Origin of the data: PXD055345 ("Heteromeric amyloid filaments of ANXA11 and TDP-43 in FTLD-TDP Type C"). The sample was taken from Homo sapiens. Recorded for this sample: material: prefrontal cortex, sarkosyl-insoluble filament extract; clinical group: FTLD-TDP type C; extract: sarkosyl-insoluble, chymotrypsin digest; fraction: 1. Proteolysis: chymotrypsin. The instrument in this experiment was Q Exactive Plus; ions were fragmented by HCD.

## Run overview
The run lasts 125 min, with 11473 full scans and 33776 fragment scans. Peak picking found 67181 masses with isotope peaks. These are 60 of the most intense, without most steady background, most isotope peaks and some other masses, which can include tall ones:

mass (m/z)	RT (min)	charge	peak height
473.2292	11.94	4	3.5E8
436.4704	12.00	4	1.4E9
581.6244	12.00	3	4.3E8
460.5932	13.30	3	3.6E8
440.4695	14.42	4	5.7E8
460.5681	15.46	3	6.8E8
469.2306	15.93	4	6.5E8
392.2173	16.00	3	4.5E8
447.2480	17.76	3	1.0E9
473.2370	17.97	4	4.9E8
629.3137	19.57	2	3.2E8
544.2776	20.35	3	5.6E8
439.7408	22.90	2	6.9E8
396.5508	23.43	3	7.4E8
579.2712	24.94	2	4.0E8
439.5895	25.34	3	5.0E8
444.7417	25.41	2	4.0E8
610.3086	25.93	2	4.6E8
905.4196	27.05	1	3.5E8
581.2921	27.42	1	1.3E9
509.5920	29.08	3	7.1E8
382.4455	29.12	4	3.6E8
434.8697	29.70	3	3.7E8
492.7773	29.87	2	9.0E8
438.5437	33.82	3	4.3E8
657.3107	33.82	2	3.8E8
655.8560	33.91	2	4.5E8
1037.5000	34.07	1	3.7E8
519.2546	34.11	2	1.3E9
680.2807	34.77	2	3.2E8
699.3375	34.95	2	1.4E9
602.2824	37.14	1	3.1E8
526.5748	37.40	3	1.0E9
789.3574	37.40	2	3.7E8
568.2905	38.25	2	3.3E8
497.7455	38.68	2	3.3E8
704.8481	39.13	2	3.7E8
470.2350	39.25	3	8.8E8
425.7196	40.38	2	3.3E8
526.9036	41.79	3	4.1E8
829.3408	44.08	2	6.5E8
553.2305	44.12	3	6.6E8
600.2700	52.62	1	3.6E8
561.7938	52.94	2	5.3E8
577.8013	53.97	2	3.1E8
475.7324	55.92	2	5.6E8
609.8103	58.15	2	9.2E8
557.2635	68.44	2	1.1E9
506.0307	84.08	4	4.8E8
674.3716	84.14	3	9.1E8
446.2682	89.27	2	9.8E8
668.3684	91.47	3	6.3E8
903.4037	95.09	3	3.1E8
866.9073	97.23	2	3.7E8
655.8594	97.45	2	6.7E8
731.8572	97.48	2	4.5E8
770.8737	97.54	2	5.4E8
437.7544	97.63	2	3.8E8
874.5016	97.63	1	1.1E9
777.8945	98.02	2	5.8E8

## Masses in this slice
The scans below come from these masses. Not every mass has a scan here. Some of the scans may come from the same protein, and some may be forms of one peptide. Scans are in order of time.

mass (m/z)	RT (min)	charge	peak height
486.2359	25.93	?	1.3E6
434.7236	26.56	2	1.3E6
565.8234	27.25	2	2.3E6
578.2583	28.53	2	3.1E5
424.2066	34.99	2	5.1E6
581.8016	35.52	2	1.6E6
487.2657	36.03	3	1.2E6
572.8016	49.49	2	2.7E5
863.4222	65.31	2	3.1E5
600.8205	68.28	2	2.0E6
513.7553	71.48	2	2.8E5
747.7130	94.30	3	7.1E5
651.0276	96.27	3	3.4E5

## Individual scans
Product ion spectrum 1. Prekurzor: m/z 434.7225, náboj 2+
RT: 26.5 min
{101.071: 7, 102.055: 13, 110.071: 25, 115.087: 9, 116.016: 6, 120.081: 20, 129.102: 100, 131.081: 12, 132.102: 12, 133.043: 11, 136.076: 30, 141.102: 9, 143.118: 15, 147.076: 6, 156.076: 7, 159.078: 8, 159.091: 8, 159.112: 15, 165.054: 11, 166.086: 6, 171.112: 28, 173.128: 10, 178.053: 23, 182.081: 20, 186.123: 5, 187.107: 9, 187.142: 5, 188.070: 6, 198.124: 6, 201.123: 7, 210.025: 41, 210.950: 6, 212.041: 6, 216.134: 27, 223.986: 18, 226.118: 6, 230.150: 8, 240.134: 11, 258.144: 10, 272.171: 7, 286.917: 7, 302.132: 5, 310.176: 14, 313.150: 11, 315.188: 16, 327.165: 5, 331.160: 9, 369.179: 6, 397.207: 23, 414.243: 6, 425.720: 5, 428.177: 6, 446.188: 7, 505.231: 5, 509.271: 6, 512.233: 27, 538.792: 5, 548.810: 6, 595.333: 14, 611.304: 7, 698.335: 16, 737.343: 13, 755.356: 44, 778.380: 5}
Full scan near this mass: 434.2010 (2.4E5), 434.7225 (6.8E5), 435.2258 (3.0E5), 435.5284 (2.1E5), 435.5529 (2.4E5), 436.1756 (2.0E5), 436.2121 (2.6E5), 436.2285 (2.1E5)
Fragment ions:
182.081	y1 +Y
310.176	y2 +K
397.207	y3 +S
512.233	y4 +D
611.304	y5 +V
698.335	y6 +S
755.356	y7 +G
171.112	b2 +LG
258.144	b3 +S
737.343	y7-H2O
369.179	y7-H2O++
240.134	b3-H2O
143.118	a2
230.150	a3
425.720	p-H2O++
302.132	SVD internal
313.150	DSK-H2O internal
331.160	DSK internal
136.076	imm. Y
Peptide: LGSVDSKY
Reliability: 99%
Other candidates: none
From: Phosphofurin acidic cluster sorting protein 1 (PACS1, Q6VY07)

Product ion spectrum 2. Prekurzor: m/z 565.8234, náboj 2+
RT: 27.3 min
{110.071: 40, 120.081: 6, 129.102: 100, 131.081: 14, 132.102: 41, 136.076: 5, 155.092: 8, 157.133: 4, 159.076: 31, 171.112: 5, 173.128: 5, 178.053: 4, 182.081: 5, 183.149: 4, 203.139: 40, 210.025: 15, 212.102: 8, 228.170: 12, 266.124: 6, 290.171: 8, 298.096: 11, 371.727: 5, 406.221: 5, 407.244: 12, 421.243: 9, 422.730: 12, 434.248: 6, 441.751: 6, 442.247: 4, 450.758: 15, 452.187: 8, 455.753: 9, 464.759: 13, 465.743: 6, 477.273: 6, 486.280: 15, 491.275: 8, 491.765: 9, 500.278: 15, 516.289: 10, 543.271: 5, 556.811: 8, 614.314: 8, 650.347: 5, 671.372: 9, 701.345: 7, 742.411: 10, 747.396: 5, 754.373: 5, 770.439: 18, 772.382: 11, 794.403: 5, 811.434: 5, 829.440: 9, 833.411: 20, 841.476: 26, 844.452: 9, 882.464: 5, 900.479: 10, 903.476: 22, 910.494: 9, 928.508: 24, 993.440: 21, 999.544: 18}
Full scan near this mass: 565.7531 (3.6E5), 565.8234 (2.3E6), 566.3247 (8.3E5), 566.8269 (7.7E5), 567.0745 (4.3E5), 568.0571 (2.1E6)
Fragment ions:
132.102	y1 +L
203.139	y2 +A
290.171	y3 +S
903.476	y9
516.289	y10++ +K
228.170	b2 +VK
671.372	b6
770.439	b7 +V
841.476	b8 +A
421.243	b8++
928.508	b9 +S
464.759	b9++
999.544	b10 +A
500.278	b10++
910.494	b9-H2O
455.753	b9-H2O++
491.275	b10-H2O++
491.765	b10-NH3++
Peptide: VKGKEEVASAL
Reliability: 99%
Other candidates: none
From: Ras/Rap GTPase-activating protein SynGAP (SYNGAP1, Q96PV0)

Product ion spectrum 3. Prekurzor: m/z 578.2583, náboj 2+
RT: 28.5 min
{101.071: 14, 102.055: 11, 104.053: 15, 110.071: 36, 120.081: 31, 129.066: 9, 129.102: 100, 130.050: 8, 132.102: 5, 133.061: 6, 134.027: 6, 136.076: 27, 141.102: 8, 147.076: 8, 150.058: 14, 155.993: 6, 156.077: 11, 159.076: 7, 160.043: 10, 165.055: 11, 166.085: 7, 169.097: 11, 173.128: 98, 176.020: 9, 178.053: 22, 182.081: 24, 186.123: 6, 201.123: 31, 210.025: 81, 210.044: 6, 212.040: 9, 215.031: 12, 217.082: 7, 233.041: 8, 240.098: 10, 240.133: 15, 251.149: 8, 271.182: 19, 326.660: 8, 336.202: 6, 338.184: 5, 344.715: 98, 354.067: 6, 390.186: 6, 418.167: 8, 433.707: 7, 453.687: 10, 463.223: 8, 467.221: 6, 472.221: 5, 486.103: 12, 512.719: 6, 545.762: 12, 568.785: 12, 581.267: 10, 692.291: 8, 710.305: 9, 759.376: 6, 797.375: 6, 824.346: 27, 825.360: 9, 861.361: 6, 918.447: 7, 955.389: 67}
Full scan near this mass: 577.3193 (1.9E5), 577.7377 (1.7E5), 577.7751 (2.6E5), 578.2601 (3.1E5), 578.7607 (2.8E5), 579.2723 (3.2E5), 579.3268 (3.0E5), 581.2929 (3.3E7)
Fragment ions:
182.081	y1 +Y
338.184	y2 +R
467.221	y3 +E
581.267	y4 +N
710.305	y5 +E
824.346	y6 +N
955.389	y7 +M
201.123	b2 +TV
692.291	y5-H2O
173.128	a2
102.055	imm. E
104.053	imm. M
136.076	imm. Y
Peptide: TVMNENERY
Reliability: 99%
Other candidates: none
From: Choline-phosphate cytidylyltransferase A (PCYT1A, P49585)

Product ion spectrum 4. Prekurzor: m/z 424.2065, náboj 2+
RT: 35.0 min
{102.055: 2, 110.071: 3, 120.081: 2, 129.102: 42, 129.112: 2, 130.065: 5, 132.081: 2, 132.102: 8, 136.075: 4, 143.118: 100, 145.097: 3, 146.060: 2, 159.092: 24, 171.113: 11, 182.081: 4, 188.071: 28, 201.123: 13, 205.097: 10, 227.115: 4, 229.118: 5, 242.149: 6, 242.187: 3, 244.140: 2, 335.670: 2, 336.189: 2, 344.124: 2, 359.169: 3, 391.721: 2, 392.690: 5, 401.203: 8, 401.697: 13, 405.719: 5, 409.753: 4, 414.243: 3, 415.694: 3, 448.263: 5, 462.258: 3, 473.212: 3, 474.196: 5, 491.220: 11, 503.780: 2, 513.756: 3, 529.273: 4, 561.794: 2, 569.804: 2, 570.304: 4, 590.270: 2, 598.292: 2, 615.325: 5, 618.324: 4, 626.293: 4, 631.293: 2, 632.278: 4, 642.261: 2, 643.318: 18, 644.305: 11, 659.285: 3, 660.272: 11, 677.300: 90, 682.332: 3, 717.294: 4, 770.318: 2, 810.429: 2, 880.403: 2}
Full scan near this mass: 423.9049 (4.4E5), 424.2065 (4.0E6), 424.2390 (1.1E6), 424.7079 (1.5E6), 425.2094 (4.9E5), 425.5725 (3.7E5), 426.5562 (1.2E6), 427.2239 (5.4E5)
Fragment ions:
205.097	y1 +W
590.270	y4 +RDN
677.300	y5 +S
171.113	b2 +GI
414.243	b4 +SR
529.273	b5 +D
643.318	b6 +N
659.285	y5-H2O
660.272	y5-NH3
626.293	b6-NH3
143.118	a2
615.325	a6
415.694	p-NH3++
201.123	IS internal
244.140	SR internal
359.169	SRD internal
473.212	SRDN internal
129.112	imm. R
159.092	imm. W
Peptide: GISRDNW
Reliability: 99%
Other candidates: none
From: Small ribosomal subunit protein eS8 (RPS8, P62241)

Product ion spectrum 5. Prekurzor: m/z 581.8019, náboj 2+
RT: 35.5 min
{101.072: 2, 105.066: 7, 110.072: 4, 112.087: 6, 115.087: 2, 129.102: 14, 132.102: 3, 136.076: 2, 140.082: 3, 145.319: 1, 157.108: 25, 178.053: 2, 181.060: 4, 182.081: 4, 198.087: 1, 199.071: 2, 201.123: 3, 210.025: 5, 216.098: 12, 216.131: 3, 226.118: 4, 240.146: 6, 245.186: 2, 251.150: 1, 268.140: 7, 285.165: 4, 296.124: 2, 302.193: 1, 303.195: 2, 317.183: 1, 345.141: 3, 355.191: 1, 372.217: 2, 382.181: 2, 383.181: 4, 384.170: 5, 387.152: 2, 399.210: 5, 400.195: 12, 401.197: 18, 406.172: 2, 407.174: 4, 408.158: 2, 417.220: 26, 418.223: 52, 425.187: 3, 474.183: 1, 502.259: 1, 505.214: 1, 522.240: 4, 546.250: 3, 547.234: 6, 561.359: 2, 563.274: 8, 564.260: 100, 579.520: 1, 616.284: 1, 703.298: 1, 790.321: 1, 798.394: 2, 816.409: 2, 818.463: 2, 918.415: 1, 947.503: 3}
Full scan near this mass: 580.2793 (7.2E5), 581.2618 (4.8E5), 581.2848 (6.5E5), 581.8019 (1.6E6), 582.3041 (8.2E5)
Fragment ions:
132.102	y1 +L
245.186	y2 +I
561.359	y5 +TSK
818.463	y7 +EQ
947.503	y8 +E
216.098	b2 +SQ
345.141	b3 +E
474.183	b4 +E
790.321	b7 +QTS
918.415	b8 +K
198.087	b2-H2O
199.071	b2-NH3
101.072	imm. Q
Peptide: SQEEQTSKIL
Reliability: 90%
Other candidates: none
From: Ras/Rap GTPase-activating protein SynGAP (SYNGAP1, Q96PV0)

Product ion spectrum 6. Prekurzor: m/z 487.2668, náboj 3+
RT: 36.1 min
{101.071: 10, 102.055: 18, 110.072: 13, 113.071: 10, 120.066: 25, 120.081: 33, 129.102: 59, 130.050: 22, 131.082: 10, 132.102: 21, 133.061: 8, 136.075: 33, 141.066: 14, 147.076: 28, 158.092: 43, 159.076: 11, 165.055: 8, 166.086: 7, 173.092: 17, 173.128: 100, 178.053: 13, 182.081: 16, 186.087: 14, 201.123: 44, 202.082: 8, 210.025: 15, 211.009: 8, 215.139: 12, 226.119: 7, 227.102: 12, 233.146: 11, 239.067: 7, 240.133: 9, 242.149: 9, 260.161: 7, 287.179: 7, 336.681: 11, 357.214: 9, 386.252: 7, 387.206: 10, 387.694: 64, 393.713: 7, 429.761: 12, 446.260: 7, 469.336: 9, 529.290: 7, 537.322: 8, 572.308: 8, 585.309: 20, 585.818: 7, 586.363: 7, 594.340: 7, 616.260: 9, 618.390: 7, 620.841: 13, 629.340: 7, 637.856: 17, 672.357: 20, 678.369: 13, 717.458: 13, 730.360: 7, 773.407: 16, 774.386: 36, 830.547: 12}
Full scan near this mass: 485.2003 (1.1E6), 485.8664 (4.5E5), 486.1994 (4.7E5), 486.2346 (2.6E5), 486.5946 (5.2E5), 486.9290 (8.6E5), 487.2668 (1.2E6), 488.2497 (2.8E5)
Fragment ions:
132.102	y1 +L
233.146	y2 +T
618.390	y5 +RTK
717.458	y6 +V
830.547	y7 +L
537.322	y9++ +NE
594.340	y10++ +N
637.856	y11++ +S
186.087	b2 +NA
215.139	y2-H2O
585.818	y10-NH3++
629.340	y11-NH3++
158.092	a2
102.055	imm. E
Peptide: NASNNELVRTKTL
Reliability: 99%
Other candidates: none
From: Small ribosomal subunit protein eS8 (RPS8, P62241)

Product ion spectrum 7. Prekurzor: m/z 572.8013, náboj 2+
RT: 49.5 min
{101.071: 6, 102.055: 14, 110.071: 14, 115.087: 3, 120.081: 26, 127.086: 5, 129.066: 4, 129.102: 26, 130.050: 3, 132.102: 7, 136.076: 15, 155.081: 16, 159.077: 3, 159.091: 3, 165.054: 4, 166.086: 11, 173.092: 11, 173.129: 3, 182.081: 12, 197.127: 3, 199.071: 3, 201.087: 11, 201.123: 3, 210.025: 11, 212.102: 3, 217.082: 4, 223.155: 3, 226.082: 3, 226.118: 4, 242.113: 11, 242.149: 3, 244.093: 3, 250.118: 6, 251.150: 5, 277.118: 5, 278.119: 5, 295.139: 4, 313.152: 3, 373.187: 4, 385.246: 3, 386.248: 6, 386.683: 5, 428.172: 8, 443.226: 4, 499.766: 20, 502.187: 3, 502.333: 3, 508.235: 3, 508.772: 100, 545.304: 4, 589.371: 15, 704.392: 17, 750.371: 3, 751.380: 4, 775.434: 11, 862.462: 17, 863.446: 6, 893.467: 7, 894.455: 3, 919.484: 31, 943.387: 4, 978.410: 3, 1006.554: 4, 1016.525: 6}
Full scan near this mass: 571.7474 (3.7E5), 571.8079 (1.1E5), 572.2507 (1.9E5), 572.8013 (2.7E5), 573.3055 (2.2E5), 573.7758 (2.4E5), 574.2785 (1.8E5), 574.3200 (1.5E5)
Fragment ions:
132.102	y1 +L
502.333	y4 +TRL
589.371	y5 +S
704.392	y6 +D
775.434	y7 +A
862.462	y8 +S
919.484	y9 +G
508.772	y10++ +P
129.066	b2 +GA
226.118	b3 +P
499.766	y10-H2O++
101.071	a2
127.086	PG-CO internal
155.081	PG internal
159.077	SA internal
242.113	PGS internal
313.152	APGS internal
Peptide: GAPGSADSTRLL
Reliability: 99%
Other candidates: none
From: Antigen peptide transporter 1 (TAP1, Q03518)

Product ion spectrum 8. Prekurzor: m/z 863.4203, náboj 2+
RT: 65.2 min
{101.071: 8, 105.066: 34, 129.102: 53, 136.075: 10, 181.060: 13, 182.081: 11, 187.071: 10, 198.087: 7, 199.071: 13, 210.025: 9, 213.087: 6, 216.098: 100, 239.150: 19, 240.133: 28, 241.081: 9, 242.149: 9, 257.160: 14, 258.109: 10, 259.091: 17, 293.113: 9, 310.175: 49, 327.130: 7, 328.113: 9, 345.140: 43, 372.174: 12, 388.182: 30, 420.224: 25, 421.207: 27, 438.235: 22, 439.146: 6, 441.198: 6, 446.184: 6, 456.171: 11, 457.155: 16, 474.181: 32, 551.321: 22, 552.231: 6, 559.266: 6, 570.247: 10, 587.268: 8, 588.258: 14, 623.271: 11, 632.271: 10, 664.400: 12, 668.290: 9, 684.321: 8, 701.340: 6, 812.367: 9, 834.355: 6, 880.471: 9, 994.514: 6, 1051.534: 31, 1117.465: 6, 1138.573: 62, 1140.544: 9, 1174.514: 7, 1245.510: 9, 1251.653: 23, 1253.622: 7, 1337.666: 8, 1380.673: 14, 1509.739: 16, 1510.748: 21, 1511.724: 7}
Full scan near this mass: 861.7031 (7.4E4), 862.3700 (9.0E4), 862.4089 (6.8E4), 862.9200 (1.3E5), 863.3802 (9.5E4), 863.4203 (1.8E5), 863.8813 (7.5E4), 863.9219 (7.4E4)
Fragment ions:
182.081	y1 +Y
310.175	y2 +K
438.235	y3 +Q
551.321	y4 +I
664.400	y5 +L
880.471	y7 +SE
994.514	y8 +N
1051.534	y9 +G
1138.573	y10 +S
1251.653	y11 +L
1509.739	y13 +EE
216.098	b2 +SQ
345.140	b3 +E
474.181	b4 +E
587.268	b5 +L
1174.514	b11
420.224	y3-H2O
421.207	y3-NH3
198.087	b2-H2O
199.071	b2-NH3
327.130	b3-H2O
328.113	b3-NH3
456.171	b4-H2O
457.155	b4-NH3
570.247	b5-NH3
446.184	a4
241.081	EE-H2O internal
242.149	IQ internal
257.160	QK internal
258.109	QE internal
259.091	EE internal
372.174	EEL internal
101.071	imm. Q
136.075	imm. Y
1510.748	y13 iso1
Peptide: SQEELSGNSELIQKY via the M+1 peak
Reliability: 99%
Other candidates: none
From: Protein NDRG2 (NDRG2, Q9UN36)

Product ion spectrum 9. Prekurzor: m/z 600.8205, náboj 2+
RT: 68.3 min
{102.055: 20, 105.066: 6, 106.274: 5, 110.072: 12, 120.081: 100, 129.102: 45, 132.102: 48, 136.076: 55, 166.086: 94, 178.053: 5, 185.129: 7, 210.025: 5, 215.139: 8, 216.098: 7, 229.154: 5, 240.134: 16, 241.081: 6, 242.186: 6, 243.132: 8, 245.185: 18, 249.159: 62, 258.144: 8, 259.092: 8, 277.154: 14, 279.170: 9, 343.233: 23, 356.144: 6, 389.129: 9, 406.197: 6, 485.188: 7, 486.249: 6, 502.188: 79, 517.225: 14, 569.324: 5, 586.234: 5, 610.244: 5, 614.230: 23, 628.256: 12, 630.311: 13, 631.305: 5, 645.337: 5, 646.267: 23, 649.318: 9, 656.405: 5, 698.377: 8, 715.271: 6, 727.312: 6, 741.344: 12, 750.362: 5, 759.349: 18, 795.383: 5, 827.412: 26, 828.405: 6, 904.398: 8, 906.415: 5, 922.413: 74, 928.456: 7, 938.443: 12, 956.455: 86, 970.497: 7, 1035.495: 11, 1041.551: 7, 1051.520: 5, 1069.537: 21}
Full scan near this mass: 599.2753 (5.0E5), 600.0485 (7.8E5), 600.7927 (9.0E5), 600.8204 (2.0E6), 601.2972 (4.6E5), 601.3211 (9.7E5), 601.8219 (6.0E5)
Fragment ions:
132.102	y1 +L
245.185	y2 +I
242.186	b2 +KL
343.233	b3 +T
569.324	b5 +PE
698.377	b6 +E
827.412	b7 +E
956.455	b8 +E
1069.537	b9 +I
938.443	b8-H2O
1051.520	b9-H2O
928.456	a8
356.144	PEE internal
485.188	PEEE internal
614.230	PEEEE internal
727.312	PEEEEI internal
102.055	imm. E
Peptide: KLTPEEEEIL
Reliability: 99%
Other candidates: none
From: Small ribosomal subunit protein eS8 (RPS8, P62241)

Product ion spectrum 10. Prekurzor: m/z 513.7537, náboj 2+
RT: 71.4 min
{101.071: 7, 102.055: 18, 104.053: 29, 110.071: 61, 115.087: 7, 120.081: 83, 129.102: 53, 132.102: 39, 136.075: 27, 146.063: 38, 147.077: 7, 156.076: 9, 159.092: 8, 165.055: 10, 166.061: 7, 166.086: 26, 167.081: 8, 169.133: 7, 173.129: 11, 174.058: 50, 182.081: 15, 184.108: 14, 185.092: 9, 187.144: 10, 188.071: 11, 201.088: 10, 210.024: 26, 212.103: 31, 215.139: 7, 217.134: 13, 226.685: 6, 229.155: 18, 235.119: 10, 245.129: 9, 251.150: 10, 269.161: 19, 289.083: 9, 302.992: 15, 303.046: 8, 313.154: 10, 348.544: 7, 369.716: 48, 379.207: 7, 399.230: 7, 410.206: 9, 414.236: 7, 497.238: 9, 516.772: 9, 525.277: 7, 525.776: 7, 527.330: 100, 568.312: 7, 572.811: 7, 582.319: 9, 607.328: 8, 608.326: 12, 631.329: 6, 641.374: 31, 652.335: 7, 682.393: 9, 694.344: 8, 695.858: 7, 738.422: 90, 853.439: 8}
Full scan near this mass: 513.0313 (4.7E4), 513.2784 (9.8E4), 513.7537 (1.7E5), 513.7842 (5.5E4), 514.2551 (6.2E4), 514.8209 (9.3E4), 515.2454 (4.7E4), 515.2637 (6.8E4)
Fragment ions:
132.102	y1 +L
527.330	y5
641.374	y6 +N
738.422	y7 +P
369.716	y7++
853.439	y8 +D
174.058	b1 +[+42.0106]-M
289.083	b2 +D
146.063	a1
607.328	PNPRAA internal
104.053	imm. M
Peptide: [+42.0106]-MDPNPRAAL
Reliability: 85%
Other candidates: none
From: Dysbindin domain-containing protein 2 (DBNDD2, Q9BQY9)

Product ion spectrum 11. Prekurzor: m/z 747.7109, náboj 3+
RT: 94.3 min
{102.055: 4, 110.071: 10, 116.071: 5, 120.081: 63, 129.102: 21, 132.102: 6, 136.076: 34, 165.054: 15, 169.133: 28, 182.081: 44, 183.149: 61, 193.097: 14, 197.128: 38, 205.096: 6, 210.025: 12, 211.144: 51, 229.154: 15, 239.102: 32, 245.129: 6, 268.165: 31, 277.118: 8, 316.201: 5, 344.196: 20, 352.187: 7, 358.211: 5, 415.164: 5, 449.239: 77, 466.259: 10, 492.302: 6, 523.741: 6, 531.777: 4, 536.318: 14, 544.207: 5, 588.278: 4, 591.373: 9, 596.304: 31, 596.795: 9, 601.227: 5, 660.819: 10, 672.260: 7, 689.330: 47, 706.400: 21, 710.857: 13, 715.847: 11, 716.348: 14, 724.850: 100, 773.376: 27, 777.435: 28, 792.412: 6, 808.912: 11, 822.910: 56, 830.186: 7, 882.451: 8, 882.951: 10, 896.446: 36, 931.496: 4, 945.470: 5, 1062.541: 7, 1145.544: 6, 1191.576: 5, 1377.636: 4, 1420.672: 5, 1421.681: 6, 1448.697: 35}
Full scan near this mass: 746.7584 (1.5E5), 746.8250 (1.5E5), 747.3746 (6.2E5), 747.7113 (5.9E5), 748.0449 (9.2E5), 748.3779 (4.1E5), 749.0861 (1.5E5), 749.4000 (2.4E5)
Fragment ions:
182.081	y1 +Y
239.102	y2 +G
352.187	y3 +L
449.239	y4 +P
596.304	y5 +F
492.302	b4
591.373	b5 +V
706.400	b6 +D
777.435	b7 +A
466.259	b9++ +PG
1062.541	b10 +M
531.777	b10++
660.819	b12++ +EE
689.330	b13++ +G
1448.697	b14 +A
724.850	b14++
773.376	b15++ +P
822.910	b16++ +V
896.446	b17++ +F
120.081	b2-NH3++
715.847	b14-H2O++
169.133	PV-CO internal
183.149	PL-CO internal
197.128	PV internal
211.144	PL internal
245.129	FP internal
268.165	APV internal
344.196	PVF internal
358.211	FPL internal
415.164	PGME internal
544.207	PGMEE internal
601.227	PGMEEG internal
102.055	imm. E
110.071	imm. H
136.076	imm. Y
716.348	b14-H2O++ iso1
Peptide: VRVHVDAPGMEEGAPVFPLGY via the M+1 peak
Reliability: 99%
Other candidates: none
From: Protein NDRG2 (NDRG2, Q9UN36)

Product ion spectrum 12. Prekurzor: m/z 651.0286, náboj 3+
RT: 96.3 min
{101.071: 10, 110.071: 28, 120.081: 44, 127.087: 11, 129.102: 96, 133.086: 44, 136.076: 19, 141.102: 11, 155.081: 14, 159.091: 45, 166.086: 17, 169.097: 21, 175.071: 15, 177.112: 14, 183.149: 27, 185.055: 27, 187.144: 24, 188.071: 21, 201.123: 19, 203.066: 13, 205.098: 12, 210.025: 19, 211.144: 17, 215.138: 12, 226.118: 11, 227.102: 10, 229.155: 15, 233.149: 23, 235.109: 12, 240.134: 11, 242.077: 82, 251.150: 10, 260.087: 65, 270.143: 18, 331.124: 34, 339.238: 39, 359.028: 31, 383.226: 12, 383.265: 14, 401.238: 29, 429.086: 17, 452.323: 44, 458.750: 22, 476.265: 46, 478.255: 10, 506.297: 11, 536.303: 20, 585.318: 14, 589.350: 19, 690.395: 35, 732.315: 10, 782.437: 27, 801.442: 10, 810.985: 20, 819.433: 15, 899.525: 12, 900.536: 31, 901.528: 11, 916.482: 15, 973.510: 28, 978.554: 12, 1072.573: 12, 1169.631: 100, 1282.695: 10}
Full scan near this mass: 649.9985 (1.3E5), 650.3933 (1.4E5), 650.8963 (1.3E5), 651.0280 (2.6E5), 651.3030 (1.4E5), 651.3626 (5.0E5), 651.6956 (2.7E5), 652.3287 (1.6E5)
Fragment ions:
476.265	y4
589.350	y5 +L
690.395	y6 +T
819.433	y7 +E
916.482	y8 +P
458.750	y8++
973.510	y9 +G
1072.573	y10 +V
1169.631	y11 +P
585.318	y11++
1282.695	y12 +I
810.985	y15++ +PIK
203.066	b2 +DS
260.087	b3 +G
331.124	b4 +A
782.437	b8
978.554	b10 +PV
901.528	b18++
801.442	y7-H2O
478.255	y9-H2O++
185.055	b2-H2O
242.077	b3-H2O
175.071	a2
127.087	GP-CO internal
141.102	AP-CO internal
155.081	GP internal
169.097	AP internal
183.149	PI-CO internal
187.144	TL-CO internal
211.144	PI internal
215.138	TL internal
226.118	GAP internal
227.102	PE internal
339.238	PIK internal
452.323	PIKI internal
Peptide: DSGAPIKIPVGPETLGRIM
Reliability: 99%
Other candidates: none
From: ATP synthase F(1) complex subunit beta, mitochondrial (ATP5F1B, P06576)

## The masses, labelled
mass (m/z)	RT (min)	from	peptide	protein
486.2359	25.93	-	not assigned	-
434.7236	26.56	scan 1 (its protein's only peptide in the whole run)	LGSVDSKY	PACS1 (rests on one peptide)
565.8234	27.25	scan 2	VKGKEEVASAL	SYNGAP1
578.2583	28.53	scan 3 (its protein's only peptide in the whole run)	TVMNENERY	PCYT1A (rests on one peptide)
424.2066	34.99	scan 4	GISRDNW	RPS8
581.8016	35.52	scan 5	SQEEQTSKIL	SYNGAP1
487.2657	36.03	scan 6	NASNNELVRTKTL	RPS8
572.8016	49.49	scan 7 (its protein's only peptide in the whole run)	GAPGSADSTRLL	TAP1 (rests on one peptide)
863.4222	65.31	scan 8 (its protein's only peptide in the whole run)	SQEELSGNSELIQKY via the M+1 peak	NDRG2 (rests on one peptide)
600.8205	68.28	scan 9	KLTPEEEEIL	RPS8
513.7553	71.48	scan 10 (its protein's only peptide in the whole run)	[+42.0106]-MDPNPRAAL	DBNDD2 (rests on one peptide)
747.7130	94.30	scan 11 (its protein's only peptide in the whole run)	VRVHVDAPGMEEGAPVFPLGY via the M+1 peak	NDRG2 (rests on one peptide)
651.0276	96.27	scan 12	DSGAPIKIPVGPETLGRIM	ATP5F1B

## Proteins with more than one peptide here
- Scans 2 and 5: 2 peptides of Ras/Rap GTPase-activating protein SynGAP (SYNGAP1, Q96PV0). These scans cover residues 441-451 and 1225-1234 of its 1343 residues.
- Scans 4, 6 and 9: 3 peptides of Small ribosomal subunit protein eS8 (RPS8, P62241). These scans cover residues 2-8, 84-96 and 128-137 of its 208 residues.
- Scans 8 and 11: 2 peptides of Protein NDRG2 (NDRG2, Q9UN36). These scans cover residues 96-116 and 203-217 of its 371 residues.